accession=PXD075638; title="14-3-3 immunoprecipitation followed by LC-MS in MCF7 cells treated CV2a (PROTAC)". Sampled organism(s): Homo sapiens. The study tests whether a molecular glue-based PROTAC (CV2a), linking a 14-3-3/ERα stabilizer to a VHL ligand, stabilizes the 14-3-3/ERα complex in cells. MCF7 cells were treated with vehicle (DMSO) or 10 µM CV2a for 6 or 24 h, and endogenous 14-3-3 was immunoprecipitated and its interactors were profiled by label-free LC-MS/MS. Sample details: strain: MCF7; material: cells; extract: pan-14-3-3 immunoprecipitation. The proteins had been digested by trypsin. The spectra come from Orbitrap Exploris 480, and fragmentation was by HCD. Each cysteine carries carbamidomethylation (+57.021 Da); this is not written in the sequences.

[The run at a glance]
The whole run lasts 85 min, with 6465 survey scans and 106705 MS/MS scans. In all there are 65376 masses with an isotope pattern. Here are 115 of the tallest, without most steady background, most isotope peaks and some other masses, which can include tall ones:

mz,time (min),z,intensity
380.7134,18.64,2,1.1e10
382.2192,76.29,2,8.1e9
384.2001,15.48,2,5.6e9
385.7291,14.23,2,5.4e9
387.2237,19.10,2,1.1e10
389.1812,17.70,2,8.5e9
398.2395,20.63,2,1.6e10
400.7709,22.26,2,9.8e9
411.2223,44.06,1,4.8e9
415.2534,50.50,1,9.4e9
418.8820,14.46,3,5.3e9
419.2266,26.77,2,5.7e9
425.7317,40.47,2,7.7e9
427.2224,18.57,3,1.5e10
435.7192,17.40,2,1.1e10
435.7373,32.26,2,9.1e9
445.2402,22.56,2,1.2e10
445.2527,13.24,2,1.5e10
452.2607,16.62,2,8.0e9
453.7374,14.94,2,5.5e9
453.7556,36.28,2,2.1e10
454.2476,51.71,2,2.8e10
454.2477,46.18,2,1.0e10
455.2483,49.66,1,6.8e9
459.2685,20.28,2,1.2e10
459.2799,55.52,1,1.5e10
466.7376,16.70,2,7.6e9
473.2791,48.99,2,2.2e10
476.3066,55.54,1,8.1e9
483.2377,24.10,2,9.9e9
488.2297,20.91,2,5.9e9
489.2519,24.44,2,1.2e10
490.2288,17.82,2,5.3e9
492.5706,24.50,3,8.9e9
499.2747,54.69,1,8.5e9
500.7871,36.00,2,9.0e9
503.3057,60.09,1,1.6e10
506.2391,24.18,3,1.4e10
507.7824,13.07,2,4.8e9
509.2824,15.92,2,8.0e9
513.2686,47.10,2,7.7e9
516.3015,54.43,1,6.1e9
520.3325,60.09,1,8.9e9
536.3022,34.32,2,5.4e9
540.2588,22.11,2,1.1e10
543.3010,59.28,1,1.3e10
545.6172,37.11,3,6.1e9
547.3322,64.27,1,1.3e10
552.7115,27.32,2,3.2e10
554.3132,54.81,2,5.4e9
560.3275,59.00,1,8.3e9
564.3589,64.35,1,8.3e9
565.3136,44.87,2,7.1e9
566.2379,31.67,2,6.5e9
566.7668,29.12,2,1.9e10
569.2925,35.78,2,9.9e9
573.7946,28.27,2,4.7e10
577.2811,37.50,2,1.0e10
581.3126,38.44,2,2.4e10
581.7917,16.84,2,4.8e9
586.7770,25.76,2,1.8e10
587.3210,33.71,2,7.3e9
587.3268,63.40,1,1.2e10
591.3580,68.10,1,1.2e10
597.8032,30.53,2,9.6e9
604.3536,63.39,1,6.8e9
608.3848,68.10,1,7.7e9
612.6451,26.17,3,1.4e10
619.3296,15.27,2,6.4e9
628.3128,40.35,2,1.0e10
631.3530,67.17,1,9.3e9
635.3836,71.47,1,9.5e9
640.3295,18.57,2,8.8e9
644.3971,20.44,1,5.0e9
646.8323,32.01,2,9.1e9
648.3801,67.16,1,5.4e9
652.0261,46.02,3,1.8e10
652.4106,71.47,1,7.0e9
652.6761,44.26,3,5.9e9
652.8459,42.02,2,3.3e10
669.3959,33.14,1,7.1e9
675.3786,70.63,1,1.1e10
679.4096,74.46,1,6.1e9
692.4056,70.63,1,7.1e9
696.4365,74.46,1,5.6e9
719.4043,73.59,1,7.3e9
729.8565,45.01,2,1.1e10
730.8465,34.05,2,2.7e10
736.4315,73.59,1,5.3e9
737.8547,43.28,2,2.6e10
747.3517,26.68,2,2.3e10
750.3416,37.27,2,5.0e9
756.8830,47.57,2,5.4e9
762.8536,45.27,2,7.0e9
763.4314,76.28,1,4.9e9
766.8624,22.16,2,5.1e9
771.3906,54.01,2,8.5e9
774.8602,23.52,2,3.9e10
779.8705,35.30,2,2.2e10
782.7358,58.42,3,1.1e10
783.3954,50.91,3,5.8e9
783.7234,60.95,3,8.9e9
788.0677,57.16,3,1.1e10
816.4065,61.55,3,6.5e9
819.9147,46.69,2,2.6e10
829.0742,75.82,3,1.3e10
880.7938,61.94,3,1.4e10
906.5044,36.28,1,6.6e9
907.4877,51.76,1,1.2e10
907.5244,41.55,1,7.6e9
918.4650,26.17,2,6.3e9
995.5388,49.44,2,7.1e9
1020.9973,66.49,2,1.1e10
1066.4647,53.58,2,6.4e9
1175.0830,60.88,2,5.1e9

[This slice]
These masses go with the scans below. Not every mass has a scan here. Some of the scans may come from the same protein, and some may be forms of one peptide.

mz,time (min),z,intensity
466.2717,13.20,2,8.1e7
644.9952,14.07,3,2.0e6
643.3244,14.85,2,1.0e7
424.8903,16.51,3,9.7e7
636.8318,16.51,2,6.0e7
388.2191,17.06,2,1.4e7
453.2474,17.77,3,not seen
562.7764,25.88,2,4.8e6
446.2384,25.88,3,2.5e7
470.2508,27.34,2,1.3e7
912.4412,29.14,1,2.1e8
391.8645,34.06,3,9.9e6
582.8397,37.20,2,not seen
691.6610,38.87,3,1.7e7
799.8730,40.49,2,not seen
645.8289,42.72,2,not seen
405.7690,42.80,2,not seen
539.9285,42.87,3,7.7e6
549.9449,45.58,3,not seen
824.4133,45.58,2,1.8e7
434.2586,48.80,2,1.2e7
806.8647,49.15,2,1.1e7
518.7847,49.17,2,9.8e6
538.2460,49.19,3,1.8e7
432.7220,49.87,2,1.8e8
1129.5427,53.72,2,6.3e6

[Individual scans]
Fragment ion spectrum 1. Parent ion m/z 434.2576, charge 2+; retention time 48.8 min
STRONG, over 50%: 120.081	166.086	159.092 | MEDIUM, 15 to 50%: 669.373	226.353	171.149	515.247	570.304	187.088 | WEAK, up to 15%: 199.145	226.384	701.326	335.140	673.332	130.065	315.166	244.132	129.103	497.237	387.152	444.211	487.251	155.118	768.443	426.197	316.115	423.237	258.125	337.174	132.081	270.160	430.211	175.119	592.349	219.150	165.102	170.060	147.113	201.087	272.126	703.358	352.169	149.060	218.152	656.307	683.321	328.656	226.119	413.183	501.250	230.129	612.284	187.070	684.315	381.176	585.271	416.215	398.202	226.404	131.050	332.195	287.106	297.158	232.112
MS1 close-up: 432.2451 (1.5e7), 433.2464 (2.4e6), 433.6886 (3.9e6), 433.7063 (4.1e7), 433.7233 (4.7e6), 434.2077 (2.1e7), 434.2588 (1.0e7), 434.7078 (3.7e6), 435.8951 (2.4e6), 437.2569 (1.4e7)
Interpretation: VVVFFTR
Conf.: almost certain, 99%
Competing matches: n/a
Interpreted peaks: 120.081 [F immonium] | 171.149 [a_2] | 175.119 [y_1] | 199.145 [b_2] | 423.237 [y_3] | 570.304 [y_4] | 592.349 [b_5] | 669.373 [y_5] | 768.443 [y_6]

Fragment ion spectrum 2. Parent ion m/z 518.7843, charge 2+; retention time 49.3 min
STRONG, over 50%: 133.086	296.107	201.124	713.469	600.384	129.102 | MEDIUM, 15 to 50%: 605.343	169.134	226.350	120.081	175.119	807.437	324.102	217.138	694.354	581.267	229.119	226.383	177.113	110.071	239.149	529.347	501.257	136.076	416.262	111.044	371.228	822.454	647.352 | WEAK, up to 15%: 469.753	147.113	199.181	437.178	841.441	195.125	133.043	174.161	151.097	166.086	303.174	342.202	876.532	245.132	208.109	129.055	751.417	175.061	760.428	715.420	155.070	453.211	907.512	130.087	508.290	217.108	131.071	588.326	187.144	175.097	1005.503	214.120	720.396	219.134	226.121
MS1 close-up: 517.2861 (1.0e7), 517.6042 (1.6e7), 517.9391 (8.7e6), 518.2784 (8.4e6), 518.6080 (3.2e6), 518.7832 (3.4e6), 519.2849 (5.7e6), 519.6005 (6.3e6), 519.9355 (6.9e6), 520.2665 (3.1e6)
Interpretation: CYIALGLAR
Conf.: almost certain, 99%
Competing matches: n/a
Interpreted peaks: 133.043 [a_1] | 136.076 [Y immonium] | 175.119 [y_1] | 296.107 [a_2] | 324.102 [b_2] | 416.262 [y_4] | 529.347 [y_5] | 600.384 [y_6] | 713.469 [y_7] | 876.532 [y_8]

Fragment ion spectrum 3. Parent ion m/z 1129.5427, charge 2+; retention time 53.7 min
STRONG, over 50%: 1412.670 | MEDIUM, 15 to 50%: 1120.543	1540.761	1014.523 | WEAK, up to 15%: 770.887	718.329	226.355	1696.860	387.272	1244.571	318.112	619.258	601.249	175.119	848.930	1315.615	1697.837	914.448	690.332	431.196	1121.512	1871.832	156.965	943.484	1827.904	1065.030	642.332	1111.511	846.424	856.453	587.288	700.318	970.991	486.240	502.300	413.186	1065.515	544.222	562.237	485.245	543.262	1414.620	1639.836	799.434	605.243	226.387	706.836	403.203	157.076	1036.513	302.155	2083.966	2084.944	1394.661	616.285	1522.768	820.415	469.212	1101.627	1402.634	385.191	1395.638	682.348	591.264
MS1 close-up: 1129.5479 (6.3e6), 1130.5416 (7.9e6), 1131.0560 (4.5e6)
Interpretation: EGMLMGVKPGEDASGPAEDLVR
Conf.: almost certain, 99%
Competing matches: n/a
Interpreted peaks: 175.119 [y_1] | 302.155 [internal GML] | 318.112 [b_3] | 387.272 [y_3] | 403.203 [a_4] | 413.186 [b_4-H2O] | 431.196 [b_4] | 502.300 [y_4] | 544.222 [b_5-H2O] | 562.237 [b_5] | 591.264 [a_6] | 601.249 [b_6-H2O] | 619.258 [b_6] | 690.332 [a_7] | 700.318 [b_7-H2O] | 706.836 [y_14(2+)] | 718.329 [b_7] | 770.887 [y_15(2+)] | 799.434 [y_7] | 820.415 [y_16(2+)] | 846.424 [b_8] | 848.930 [y_17(2+)] | 856.453 [y_8] | 914.448 [y_18(2+)] | 943.484 [b_9] | 970.991 [y_19(2+)] | 1014.523 [y_10] | 1036.513 [y_20(2+)] | 1065.030 [y_21(2+)] | 1120.543 [p-H2O(2+)] | 1244.571 [b_12] | 1315.615 [b_13] | 1394.661 [y_14-H2O] | 1395.638 [y_14-NH3] | 1402.634 [b_14] | 1412.670 [y_14] | 1522.768 [y_15-H2O] | 1540.761 [y_15] | 1639.836 [y_16] | 1696.860 [y_17] | 1827.904 [y_18] | 1871.832 [b_19] | 2083.966 [b_21]

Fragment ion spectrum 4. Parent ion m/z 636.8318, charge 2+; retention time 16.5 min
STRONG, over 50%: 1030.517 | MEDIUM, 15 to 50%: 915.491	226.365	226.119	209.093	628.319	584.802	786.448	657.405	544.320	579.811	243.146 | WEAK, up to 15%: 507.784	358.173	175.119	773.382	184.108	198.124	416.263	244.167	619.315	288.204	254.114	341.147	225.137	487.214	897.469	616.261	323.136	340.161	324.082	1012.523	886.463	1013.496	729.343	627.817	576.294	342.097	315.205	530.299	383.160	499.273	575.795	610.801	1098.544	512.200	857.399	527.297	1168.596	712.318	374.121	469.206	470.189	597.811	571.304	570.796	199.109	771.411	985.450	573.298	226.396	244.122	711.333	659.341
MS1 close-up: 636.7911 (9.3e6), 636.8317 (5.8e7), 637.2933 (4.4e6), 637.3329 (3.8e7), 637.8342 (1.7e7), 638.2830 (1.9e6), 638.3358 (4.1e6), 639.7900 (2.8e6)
Interpretation: NKDEEIQQLR
Conf.: almost certain, 99%
Competing matches: n/a
Interpreted peaks: 175.119 [y_1] | 225.137 [b_2-H2O] | 226.119 [b_2-NH3] | 243.146 [b_2] | 288.204 [y_2] | 340.161 [b_3-H2O] | 341.147 [b_3-NH3] | 358.173 [b_3] | 374.121 [internal DEE] | 416.263 [y_3] | 469.206 [b_4-H2O] | 470.189 [b_4-NH3] | 487.214 [b_4] | 527.297 [y_4-NH3] | 544.320 [y_4] | 579.811 [y_9(2+)] | 616.261 [b_5] | 628.319 [p-NH3(2+)] | 657.405 [y_5] | 711.333 [b_6-H2O] | 712.318 [b_6-NH3] | 729.343 [b_6] | 786.448 [y_6] | 857.399 [b_7] | 915.491 [y_7] | 1013.496 [y_8-NH3] | 1030.517 [y_8] | 1098.544 [b_9]

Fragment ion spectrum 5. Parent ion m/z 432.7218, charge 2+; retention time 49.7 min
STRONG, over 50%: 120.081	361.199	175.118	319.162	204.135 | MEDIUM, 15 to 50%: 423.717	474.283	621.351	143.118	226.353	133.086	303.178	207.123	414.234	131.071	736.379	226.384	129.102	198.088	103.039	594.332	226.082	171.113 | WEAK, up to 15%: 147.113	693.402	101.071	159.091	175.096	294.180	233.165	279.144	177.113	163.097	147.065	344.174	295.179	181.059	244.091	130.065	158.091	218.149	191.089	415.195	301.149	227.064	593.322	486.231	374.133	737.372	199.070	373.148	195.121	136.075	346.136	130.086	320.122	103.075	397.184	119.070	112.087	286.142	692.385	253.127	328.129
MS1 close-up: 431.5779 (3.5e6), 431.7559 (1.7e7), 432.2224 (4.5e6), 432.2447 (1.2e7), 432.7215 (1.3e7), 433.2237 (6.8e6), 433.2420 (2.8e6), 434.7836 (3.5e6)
Interpretation: no reliable match

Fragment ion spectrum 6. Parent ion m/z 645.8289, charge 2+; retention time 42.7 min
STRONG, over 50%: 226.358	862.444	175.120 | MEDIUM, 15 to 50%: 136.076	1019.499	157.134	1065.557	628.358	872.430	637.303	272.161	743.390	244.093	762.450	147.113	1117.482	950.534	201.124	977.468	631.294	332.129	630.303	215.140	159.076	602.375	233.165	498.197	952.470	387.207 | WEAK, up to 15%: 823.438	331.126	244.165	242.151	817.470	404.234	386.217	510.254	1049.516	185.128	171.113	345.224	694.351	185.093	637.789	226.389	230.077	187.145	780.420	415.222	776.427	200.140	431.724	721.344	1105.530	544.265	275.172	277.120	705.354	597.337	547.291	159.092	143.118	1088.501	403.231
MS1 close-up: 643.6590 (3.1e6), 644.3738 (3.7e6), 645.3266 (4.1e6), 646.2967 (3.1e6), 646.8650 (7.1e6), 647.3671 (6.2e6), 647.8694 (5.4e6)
Interpretation: TGLFELSQHMK
Conf.: almost certain, 99%
Competing matches: n/a
Interpreted peaks: 147.113 [y_1] | 159.076 [b_2] | 244.165 [a_3] | 272.161 [b_3] | 510.254 [y_8(2+)] | 630.303 [y_5] | 743.390 [y_6] | 872.430 [y_7] | 1019.499 [y_8]

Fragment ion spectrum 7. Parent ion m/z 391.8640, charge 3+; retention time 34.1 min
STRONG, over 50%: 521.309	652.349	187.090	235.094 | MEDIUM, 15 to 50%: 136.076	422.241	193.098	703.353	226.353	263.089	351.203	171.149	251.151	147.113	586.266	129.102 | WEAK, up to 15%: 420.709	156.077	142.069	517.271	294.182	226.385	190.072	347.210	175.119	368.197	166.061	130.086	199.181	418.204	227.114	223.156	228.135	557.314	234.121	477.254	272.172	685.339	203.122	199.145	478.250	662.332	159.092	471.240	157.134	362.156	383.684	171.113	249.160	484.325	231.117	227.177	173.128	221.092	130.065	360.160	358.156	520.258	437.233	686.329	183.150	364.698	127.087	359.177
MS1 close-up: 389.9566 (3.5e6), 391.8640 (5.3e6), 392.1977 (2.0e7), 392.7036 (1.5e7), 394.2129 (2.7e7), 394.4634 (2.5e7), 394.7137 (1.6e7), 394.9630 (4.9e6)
Interpretation: GYLHWVNER
Conf.: almost certain, 99%
Competing matches: n/a
Interpreted peaks: 136.076 [Y immonium] | 159.092 [W immonium] | 175.119 [y_1] | 193.098 [a_2] | 221.092 [b_2] | 227.114 [b_4-H2O(2+)] | 418.204 [y_3] | 420.709 [y_6(2+)] | 437.233 [internal LHW] | 471.240 [b_4] | 477.254 [y_7(2+)] | 517.271 [y_4] | 685.339 [y_5-H2O] | 686.329 [y_5-NH3] | 703.353 [y_5]
Apparently also in the isolation window: MMVAGFK/2 at m/z 392.20, with 147.113 [y_1] | 263.089 [b_2] | 294.182 [y_2] | 351.203 [y_3] | 362.156 [b_3] | 422.241 [y_4] | 521.309 [y_5] | 652.349 [y_6]

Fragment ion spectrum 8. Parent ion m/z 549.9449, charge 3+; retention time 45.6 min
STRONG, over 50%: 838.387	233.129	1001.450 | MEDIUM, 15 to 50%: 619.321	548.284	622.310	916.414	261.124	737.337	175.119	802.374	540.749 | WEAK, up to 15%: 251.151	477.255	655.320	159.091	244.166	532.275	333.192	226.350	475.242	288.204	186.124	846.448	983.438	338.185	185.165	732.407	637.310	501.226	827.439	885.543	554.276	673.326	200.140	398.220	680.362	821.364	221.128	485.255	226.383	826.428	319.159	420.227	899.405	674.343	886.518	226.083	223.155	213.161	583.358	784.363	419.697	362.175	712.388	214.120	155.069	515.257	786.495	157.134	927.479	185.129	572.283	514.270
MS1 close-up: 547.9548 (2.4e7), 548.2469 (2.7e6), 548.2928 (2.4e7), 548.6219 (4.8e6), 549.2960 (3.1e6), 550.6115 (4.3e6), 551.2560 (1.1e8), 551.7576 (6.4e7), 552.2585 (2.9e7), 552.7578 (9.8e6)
Interpretation: HLFSSTENLAAGSWK
Conf.: almost certain, 99%
Competing matches: n/a
Interpreted peaks: 159.091 [W immonium] | 223.155 [a_2] | 251.151 [b_2] | 333.192 [y_2] | 398.220 [b_3] | 420.227 [y_3] | 485.255 [b_4] | 515.257 [b_9(2+)] | 548.284 [y_5] | 554.276 [b_5-H2O] | 572.283 [b_5] | 619.321 [y_6] | 655.320 [b_6-H2O] | 673.326 [b_6] | 732.407 [y_7] | 784.363 [b_7-H2O] | 802.374 [b_7] | 846.448 [y_8] | 916.414 [b_8]

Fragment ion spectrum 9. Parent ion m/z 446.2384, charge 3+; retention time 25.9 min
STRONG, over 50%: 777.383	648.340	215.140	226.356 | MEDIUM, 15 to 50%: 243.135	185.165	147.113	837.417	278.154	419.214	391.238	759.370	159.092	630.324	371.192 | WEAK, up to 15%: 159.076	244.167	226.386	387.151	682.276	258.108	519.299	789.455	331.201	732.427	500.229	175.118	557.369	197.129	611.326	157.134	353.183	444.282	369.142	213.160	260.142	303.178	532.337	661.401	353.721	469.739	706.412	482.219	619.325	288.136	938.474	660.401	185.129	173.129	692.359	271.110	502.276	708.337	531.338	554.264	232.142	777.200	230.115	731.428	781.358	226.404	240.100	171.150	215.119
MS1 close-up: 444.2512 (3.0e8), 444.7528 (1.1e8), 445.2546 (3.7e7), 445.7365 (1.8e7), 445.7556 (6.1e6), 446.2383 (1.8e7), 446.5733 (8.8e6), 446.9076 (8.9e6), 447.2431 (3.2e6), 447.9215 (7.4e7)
Interpretation: LVWTPEHAQAGK
Conf.: highly likely, 90%
Competing matches: n/a
Interpreted peaks: 147.113 [y_1] | 159.092 [W immonium] | 185.165 [a_2] | 213.160 [b_2] | 419.214 [y_8(2+)] | 469.739 [y_9(2+)] | 554.264 [y_10-NH3(2+)] | 611.326 [y_6] | 837.417 [y_8] | 938.474 [y_9]

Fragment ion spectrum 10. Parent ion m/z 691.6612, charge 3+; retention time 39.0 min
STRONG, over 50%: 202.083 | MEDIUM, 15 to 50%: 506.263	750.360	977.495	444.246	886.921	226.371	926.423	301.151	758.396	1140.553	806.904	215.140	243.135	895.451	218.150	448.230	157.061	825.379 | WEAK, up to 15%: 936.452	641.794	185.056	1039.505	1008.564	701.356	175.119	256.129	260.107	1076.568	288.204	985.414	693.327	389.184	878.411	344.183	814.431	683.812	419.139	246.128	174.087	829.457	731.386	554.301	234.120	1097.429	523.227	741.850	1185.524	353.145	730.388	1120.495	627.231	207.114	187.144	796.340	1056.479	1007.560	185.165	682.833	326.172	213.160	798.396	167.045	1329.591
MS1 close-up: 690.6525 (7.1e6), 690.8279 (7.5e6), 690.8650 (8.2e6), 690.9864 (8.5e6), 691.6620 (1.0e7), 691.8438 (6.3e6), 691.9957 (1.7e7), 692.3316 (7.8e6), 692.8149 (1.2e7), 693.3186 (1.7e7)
Interpretation: SNVCIN[+0.9840]GNHVYLEQPEAK
Conf.: more likely than not, 80%
Competing matches: SNVCINGN[+0.9840]HVYLEQPEAK (less likely, 15%)
Positional isomers that this scan does not fully resolve.
Interpreted peaks (top candidate): 174.087 [a_2] | 185.056 [b_2-NH3] | 202.083 [b_2] | 215.140 [internal LE-CO] | 218.150 [y_2] | 243.135 [internal LE] | 260.107 [internal VC] | 301.151 [b_3] | 444.246 [y_4] | 741.850 [y_13-NH3(2+)] | 750.360 [y_13(2+)] | 798.396 [y_14-NH3(2+)] | 806.904 [y_14(2+)] | 814.431 [y_7] | 878.411 [y_15-NH3(2+)] | 886.921 [y_15(2+)] | 936.452 [y_16(2+)] | 977.495 [y_8] | 1076.568 [y_9]

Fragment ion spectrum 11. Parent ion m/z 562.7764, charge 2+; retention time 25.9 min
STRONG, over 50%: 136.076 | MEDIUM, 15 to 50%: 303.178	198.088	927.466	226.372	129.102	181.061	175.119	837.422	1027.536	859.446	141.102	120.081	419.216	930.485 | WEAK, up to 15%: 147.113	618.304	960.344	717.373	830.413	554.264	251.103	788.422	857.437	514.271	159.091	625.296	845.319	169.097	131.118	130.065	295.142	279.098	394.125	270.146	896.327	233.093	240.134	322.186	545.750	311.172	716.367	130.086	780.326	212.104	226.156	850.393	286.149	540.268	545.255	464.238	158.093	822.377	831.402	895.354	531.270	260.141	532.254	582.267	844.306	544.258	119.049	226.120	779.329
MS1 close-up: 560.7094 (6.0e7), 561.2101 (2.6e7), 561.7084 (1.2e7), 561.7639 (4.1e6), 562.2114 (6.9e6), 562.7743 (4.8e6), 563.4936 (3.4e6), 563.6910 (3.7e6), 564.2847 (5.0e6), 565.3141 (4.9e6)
Interpretation: WTPEHAQAGK
Conf.: about even, 45%
Competing matches: n/a
Interpreted peaks: 129.102 [y_1-H2O] | 130.086 [y_1-NH3] | 147.113 [y_1] | 159.091 [W immonium] | 260.141 [a_2] | 419.216 [y_8(2+)] | 554.264 [p-NH3(2+)] | 837.422 [y_8] | 850.393 [b_7]

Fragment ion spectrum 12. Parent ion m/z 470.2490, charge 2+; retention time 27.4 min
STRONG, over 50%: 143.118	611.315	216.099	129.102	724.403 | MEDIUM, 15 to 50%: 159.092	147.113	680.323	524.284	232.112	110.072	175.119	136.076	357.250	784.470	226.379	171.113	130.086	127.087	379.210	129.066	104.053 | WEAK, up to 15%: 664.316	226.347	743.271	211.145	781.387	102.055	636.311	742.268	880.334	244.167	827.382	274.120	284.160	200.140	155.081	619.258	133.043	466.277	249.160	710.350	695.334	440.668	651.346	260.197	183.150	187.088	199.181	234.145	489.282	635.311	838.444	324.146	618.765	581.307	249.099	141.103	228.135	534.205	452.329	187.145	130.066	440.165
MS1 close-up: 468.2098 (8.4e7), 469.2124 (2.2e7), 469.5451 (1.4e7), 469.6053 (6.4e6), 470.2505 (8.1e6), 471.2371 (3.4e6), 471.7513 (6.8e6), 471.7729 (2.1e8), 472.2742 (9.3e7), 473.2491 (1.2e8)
Interpretation: TNISSYVR
Conf.: almost certain, 99%
Competing matches: n/a
Interpreted peaks: 136.076 [Y immonium] | 175.119 [y_1] | 216.099 [b_2] | 524.284 [y_4] | 611.315 [y_5] | 724.403 [y_6] | 838.444 [y_7]

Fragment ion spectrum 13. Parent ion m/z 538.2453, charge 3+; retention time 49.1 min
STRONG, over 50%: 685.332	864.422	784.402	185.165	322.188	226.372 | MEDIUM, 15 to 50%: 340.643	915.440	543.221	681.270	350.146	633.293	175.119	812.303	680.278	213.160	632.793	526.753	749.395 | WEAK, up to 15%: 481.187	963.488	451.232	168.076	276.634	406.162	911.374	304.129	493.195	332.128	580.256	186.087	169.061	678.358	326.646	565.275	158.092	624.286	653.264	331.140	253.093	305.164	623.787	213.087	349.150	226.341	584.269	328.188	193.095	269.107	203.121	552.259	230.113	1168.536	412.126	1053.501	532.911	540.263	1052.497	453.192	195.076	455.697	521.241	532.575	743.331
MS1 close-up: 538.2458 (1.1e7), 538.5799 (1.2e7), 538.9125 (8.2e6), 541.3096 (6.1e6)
Interpretation: QGYPDHMVFSEFR
Conf.: almost certain, 99%
Competing matches: n/a
Interpreted peaks: 158.092 [a_2] | 168.076 [b_2-H2O] | 169.061 [b_2-NH3] | 175.119 [y_1] | 186.087 [b_2] | 213.087 [internal PD] | 253.093 [internal DH] | 269.107 [internal HM] | 305.164 [y_2-NH3] | 322.188 [y_2] | 331.140 [b_3-H2O] | 332.128 [b_3-NH3] | 340.643 [b_6-H2O(2+)] | 349.150 [b_3] | 350.146 [internal PDH] | 406.162 [b_7-H2O(2+)] | 451.232 [y_3] | 455.697 [b_8-H2O(2+)] | 481.187 [internal PDHM] | 521.241 [y_4-NH3] | 526.753 [y_8(2+)] | 532.575 [p-NH3(3+)] | 532.911 [p-NH3(3+)+i] | 543.221 [b_5-H2O] | 580.256 [internal PDHMV] | 584.269 [y_9(2+)] | 623.787 [y_10-H2O(2+)] | 624.286 [y_10-H2O(2+)+i] | 632.793 [y_10(2+)] | 633.293 [y_10(2+)+i] | 680.278 [b_6-H2O] | 685.332 [y_5] | 784.402 [y_6] | 812.303 [b_7-NH3] | 911.374 [b_8-NH3] | 915.440 [y_7] | 1052.497 [y_8] | 1053.501 [y_8+i]
Apparently also in the isolation window: IVDALNEFR/2 at m/z 538.79, with 213.160 [b_2] | 328.188 [b_3] | 565.275 [y_4] | 678.358 [y_5] | 749.395 [y_6] | 864.422 [y_7] | 963.488 [y_8]

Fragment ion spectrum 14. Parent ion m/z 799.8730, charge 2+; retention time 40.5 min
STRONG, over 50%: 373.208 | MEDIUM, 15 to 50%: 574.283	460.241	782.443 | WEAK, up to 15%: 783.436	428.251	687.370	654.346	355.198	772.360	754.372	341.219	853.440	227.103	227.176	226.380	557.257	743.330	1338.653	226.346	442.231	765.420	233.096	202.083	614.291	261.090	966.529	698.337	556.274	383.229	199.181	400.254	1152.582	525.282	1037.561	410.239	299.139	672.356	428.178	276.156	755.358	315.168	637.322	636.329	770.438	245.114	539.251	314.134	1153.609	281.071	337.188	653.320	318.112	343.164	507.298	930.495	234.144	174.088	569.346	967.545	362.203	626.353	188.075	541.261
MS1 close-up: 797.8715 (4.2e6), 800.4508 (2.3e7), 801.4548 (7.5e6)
Interpretation: MEGEDALVTQYQSK
Conf.: highly likely, 90%
Competing matches: n/a
Interpreted peaks: 233.096 [a_2] | 234.144 [y_2] | 261.090 [b_2] | 318.112 [b_3] | 362.203 [y_3] | 653.320 [y_5] | 754.372 [y_6] | 853.440 [y_7] | 966.529 [y_8] | 1037.561 [y_9] | 1152.582 [y_10] | 1338.653 [y_12]

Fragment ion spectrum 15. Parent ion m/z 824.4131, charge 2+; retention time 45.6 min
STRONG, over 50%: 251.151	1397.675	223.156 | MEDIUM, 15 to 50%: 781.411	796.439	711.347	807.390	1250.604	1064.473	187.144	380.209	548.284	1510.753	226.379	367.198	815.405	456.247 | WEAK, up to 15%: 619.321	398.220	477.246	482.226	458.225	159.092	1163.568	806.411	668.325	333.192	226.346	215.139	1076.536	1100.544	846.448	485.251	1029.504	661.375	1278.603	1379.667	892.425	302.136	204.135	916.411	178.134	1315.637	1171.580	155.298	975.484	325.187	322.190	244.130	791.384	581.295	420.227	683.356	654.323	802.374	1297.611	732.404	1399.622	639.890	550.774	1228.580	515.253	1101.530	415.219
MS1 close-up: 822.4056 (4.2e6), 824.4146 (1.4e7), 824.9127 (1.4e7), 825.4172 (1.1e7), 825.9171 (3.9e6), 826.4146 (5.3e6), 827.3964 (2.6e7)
The same neutral mass as scan 8, in a different charge state and at about the same time. Shared peaks include scan 8's b_8, b_9(2+), y_2, y_3, y_5, y_6, y_7 and y_8.
Interpretation: HLFSSTENLAAGSWK
Conf.: almost certain, 99%
Competing matches: n/a
Interpreted peaks: 159.092 [W immonium] | 223.156 [a_2] | 251.151 [b_2] | 333.192 [y_2] | 380.209 [b_3-H2O] | 398.220 [b_3] | 415.219 [y_8-NH3(2+)] | 420.227 [y_3] | 458.225 [internal TENL] | 477.246 [y_4] | 485.251 [b_4] | 515.253 [b_9(2+)] | 548.284 [y_5] | 550.774 [b_10(2+)] | 619.321 [y_6] | 732.404 [y_7] | 802.374 [b_7] | 815.405 [p-H2O(2+)] | 846.448 [y_8] | 916.411 [b_8] | 975.484 [y_9] | 1029.504 [b_9] | 1076.536 [y_10] | 1100.544 [b_10] | 1163.568 [y_11] | 1171.580 [b_11] | 1250.604 [y_12] | 1297.611 [b_13-H2O] | 1315.637 [b_13] | 1379.667 [y_13-H2O] | 1397.675 [y_13] | 1510.753 [y_14]

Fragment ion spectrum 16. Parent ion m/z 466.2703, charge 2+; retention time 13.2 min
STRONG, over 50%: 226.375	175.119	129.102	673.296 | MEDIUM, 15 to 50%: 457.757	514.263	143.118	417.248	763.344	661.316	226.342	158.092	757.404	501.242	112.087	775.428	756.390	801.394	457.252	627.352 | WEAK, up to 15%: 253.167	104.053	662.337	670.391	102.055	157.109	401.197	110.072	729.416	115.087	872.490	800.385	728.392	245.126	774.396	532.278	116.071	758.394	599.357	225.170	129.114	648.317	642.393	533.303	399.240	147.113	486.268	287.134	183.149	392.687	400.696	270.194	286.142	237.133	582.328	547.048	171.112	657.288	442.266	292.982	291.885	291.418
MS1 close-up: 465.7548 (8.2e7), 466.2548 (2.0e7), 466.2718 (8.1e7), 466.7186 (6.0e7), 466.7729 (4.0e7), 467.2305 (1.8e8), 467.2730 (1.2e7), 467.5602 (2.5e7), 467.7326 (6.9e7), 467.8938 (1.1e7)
Interpretation: RLESLASR
Conf.: almost certain, 99%
Competing matches: n/a
Interpreted peaks: 102.055 [E immonium] | 112.087 [R-NH3 immonium] | 129.114 [a_1] | 157.109 [y_1-H2O] | 158.092 [y_1-NH3] | 175.119 [y_1] | 245.126 [y_2-NH3] | 253.167 [b_2-NH3] | 270.194 [b_2] | 399.240 [b_3] | 457.757 [p-NH3(2+)] | 486.268 [b_4] | 533.303 [y_5] | 582.328 [b_5-NH3] | 599.357 [b_5] | 642.393 [a_6] | 662.337 [y_6] | 670.391 [b_6] | 758.394 [y_7-NH3] | 775.428 [y_7]

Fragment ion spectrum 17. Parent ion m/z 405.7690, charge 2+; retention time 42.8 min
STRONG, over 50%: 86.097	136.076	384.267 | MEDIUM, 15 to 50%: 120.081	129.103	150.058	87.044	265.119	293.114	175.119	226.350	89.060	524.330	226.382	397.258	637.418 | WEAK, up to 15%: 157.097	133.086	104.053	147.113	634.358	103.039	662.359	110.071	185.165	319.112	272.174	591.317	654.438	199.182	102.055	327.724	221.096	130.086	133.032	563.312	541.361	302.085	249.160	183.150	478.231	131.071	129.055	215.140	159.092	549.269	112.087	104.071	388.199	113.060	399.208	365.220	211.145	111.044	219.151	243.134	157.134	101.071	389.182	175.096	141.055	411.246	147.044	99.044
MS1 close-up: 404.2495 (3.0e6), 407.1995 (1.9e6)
Interpretation: none found

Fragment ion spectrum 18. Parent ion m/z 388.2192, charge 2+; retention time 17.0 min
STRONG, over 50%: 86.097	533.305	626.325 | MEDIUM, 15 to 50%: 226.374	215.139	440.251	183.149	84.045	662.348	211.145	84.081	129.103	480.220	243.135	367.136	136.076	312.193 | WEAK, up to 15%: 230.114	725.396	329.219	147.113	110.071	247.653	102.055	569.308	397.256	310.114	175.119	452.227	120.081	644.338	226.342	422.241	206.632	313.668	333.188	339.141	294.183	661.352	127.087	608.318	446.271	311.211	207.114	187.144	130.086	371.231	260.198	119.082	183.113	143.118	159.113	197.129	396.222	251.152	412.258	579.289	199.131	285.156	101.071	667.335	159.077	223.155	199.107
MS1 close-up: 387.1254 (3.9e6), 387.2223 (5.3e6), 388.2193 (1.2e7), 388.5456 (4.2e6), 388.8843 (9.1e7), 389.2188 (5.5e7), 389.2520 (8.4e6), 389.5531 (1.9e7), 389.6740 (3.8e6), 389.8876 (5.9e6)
Compared with scan 16, this peptide measures about 156.10 Da lighter. Recurring here: scan 16's y_1, y_5 and y_6. Moved by the same mass: scan 16's b_3 to 243.135 (b_2 here).
Interpretation: LESLASR
Conf.: almost certain, 98%
Competing matches: n/a
Interpreted peaks: 84.045 [E-H2O immonium] | 86.097 [L/I immonium] | 102.055 [E immonium] | 175.119 [y_1] | 215.139 [a_2] | 243.135 [b_2] | 333.188 [y_3] | 446.271 [y_4] | 533.305 [y_5] | 644.338 [y_6-H2O] | 662.348 [y_6]

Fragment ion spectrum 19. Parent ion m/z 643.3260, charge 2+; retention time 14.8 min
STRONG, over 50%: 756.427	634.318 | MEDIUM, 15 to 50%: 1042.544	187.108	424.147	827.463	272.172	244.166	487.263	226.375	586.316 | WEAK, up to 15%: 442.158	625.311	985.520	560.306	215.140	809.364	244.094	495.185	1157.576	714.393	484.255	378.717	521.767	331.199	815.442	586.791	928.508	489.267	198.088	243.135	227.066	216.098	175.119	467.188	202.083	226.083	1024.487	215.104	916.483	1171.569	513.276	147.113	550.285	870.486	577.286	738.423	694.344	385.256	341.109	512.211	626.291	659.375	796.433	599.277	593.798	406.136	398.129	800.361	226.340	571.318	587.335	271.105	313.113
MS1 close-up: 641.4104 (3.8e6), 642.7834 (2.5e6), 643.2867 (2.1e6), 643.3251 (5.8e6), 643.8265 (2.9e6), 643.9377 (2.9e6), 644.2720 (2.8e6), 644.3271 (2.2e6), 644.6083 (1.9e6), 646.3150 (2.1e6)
Interpretation: QDGGTAPVASASPK
Conf.: almost certain, 99%
Competing matches: n/a
Interpreted peaks: 147.113 [y_1] | 216.098 [a_2] | 226.083 [b_2-H2O] | 227.066 [b_2-NH3] | 244.094 [b_2] | 244.166 [y_2] | 331.199 [y_3] | 341.109 [b_4-NH3] | 378.717 [y_8(2+)] | 442.158 [b_5-NH3] | 489.267 [y_5] | 512.211 [b_6-H2O] | 513.276 [y_12-NH3(2+)] | 560.306 [y_6] | 634.318 [p-H2O(2+)] | 659.375 [y_7] | 738.423 [y_8-H2O] | 756.427 [y_8] | 827.463 [y_9] | 928.508 [y_10] | 985.520 [y_11] | 1024.487 [b_12-H2O] | 1042.544 [y_12] | 1157.576 [y_13]

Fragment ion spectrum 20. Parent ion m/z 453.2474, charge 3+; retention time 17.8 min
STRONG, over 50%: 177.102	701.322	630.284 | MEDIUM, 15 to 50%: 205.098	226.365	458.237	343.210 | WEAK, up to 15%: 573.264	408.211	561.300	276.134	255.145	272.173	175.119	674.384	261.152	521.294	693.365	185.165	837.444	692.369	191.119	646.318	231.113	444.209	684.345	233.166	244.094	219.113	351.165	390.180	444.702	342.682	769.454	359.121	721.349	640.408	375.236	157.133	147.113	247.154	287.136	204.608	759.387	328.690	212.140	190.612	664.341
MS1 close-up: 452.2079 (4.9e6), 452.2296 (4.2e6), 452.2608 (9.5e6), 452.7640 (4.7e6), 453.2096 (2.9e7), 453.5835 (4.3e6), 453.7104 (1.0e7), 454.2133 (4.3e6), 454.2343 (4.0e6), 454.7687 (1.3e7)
Interpretation: RNHLYLGETVR
Conf.: highly likely, 90%
Competing matches: n/a
Interpreted peaks: 175.119 [y_1] | 204.608 [b_3(2+)] | 261.152 [b_4(2+)] | 328.690 [y_6-H2O(2+)] | 342.682 [b_5(2+)] | 375.236 [y_3] | 408.211 [b_3] | 521.294 [b_4] | 561.300 [y_5] | 674.384 [y_6] | 837.444 [y_7]

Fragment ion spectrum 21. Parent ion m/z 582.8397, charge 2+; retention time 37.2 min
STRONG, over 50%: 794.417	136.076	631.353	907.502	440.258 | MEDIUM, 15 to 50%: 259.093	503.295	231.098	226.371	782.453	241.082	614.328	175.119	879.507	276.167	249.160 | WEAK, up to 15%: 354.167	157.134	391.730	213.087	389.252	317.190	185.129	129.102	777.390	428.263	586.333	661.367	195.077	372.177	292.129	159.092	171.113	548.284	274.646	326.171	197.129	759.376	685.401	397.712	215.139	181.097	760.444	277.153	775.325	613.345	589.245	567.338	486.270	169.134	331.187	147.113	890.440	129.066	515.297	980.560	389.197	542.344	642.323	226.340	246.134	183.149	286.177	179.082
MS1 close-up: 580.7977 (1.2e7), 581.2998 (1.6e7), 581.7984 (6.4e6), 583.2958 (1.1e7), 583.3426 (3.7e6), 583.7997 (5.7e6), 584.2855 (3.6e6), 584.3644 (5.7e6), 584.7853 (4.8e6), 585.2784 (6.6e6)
Interpretation: AITPPVASPVGR
Conf.: almost certain, 99%
Competing matches: n/a
Interpreted peaks: 157.134 [a_2] | 175.119 [y_1] | 185.129 [b_2] | 286.177 [b_3] | 391.730 [y_8(2+)] | 428.263 [y_4] | 440.258 [y_9(2+)] | 515.297 [y_5] | 586.333 [y_6] | 685.401 [y_7] | 782.453 [y_8] | 879.507 [y_9] | 980.560 [y_10]

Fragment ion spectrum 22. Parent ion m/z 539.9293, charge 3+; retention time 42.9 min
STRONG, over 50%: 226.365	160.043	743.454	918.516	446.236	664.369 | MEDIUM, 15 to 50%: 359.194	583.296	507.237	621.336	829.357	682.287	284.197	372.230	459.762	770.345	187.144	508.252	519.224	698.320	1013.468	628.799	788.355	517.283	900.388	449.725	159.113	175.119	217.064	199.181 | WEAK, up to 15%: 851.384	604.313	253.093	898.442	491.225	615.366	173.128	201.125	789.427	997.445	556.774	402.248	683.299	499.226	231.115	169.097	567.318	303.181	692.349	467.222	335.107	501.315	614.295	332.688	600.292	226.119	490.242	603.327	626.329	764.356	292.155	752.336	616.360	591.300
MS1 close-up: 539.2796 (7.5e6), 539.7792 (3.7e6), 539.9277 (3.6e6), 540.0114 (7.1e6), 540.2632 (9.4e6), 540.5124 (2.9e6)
Interpretation: QLHEIPAFYCPDK
Conf.: almost certain, 99%
Competing matches: n/a
Interpreted peaks: 359.194 [y_3] | 490.242 [b_4-H2O] | 491.225 [b_4-NH3] | 499.226 [y_8(2+)] | 508.252 [b_4] | 519.224 [y_4] | 603.327 [b_5-H2O] | 604.313 [b_5-NH3] | 621.336 [b_5] | 682.287 [y_5] | 789.427 [b_7] | 829.357 [y_6] | 900.388 [y_7] | 997.445 [y_8]
Apparently also in the isolation window: TLDHFSSLGSVDSLDHPSSR/4 at m/z 540.01, with 175.119 [y_1] | 446.236 [y_4] | 467.222 [b_4] | 583.296 [y_5] | 614.295 [b_5] | 698.320 [y_6] | 788.355 [b_7] | 898.442 [y_8] | 1013.468 [y_9]

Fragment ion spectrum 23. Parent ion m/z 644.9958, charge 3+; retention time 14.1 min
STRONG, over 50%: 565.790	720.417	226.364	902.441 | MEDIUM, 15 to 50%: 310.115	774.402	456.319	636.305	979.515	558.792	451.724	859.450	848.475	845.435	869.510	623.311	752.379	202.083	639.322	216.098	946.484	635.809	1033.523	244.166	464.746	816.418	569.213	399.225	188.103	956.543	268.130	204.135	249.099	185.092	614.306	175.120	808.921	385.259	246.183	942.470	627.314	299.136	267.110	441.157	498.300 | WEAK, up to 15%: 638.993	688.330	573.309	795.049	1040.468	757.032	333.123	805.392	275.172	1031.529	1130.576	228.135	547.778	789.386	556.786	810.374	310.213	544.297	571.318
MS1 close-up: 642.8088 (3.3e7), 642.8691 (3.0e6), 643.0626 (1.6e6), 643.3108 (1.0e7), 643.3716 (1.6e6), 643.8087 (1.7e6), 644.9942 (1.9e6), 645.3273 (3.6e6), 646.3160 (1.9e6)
Interpretation: NTTIKEESKPEQCLAGK
Conf.: almost certain, 99%
Competing matches: n/a
Interpreted peaks: 188.103 [a_2] | 204.135 [y_2] | 216.098 [b_2] | 275.172 [y_3] | 299.136 [b_3-H2O] | 451.724 [y_8(2+)] | 638.993 [p-H2O(3+)] | 639.322 [p-NH3(3+)] | 688.330 [y_12(2+)] | 752.379 [y_13(2+)] | 805.392 [y_7] | 808.921 [y_14(2+)] | 816.418 [b_7] | 859.450 [y_15(2+)] | 902.441 [y_8] | 1031.529 [b_9]
Apparently also in the isolation window: ASPSTAGETPSGVK/2 at m/z 644.82, with 246.183 [y_2] | 774.402 [y_8] | 845.435 [y_9] | 946.484 [y_10] | 1033.523 [y_11] | 1130.576 [y_12]

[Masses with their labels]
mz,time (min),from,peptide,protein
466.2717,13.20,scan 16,RLESLASR,MYO18A
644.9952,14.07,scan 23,NTTIKEESKPEQCLAGK,LPIN1
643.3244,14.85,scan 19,QDGGTAPVASASPK,RBM15
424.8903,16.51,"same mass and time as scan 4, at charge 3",NKDEEIQQLR,MYO18A
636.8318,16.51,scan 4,NKDEEIQQLR,MYO18A
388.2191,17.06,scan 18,LESLASR,MYO18A
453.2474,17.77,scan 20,RNHLYLGETVR,TRAPPC14
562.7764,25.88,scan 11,WTPEHAQAGK (only a guess),"TRAPPC14, if the peptide is right"
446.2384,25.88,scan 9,LVWTPEHAQAGK,TRAPPC14
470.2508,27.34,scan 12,TNISSYVR,LPIN1
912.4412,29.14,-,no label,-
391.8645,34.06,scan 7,GYLHWVNER,LPIN1
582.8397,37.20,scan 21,AITPPVASPVGR,TRAPPC14
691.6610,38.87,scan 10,SNVCIN[+0.9840]GNHVYLEQPEAK (site uncertain),RAB11FIP1
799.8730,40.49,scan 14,MEGEDALVTQYQSK,RAB11FIP1
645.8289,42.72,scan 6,TGLFELSQHMK,TRAPPC14
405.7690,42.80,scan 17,no label,-
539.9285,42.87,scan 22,QLHEIPAFYCPDK,FAM117B
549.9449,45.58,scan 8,HLFSSTENLAAGSWK,RAB11FIP1
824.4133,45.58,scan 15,HLFSSTENLAAGSWK,RAB11FIP1
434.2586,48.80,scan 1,VVVFFTR,SPRYD3
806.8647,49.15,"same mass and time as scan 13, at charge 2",QGYPDHMVFSEFR,MYO18A
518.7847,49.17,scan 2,CYIALGLAR,SPRYD3
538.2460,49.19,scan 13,QGYPDHMVFSEFR,MYO18A
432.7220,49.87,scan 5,no label,-
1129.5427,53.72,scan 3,EGMLMGVKPGEDASGPAEDLVR,RAB11FIP1

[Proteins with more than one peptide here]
- Scans 1 and 2: 2 peptides of SPRY domain-containing protein 3 (SPRYD3, Q8NCJ5). These scans cover residues 272-280 and 397-403 of its 442 residues.
- Scans 3, 8, 10, 14 and 15: 4 peptides of Rab11 family-interacting protein 1 (RAB11FIP1, Q6WKZ4). These scans cover residues 315-332, 353-367, 464-485 and 913-926 of its 1283 residues.
- Scans 4, 13, 16 and 18: 4 peptides of Unconventional myosin-XVIIIa (MYO18A, Q92614). These scans cover residues 1110-1122, 1258-1267 and 1840-1847 of its 2054 residues.
- Scans 6, 9, 20 and 21: 4 peptides of Trafficking protein particle complex subunit 14 (TRAPPC14, Q8WVR3). These scans cover residues 35-45, 404-415, 461-471 and 539-550 of its 580 residues. Scan 11 may belong here too.
- Scans 7, 12 and 23: 3 peptides of Phosphatidate phosphatase LPIN1 (LPIN1, Q14693). These scans cover residues 561-577, 735-743 and 834-841 of its 890 residues.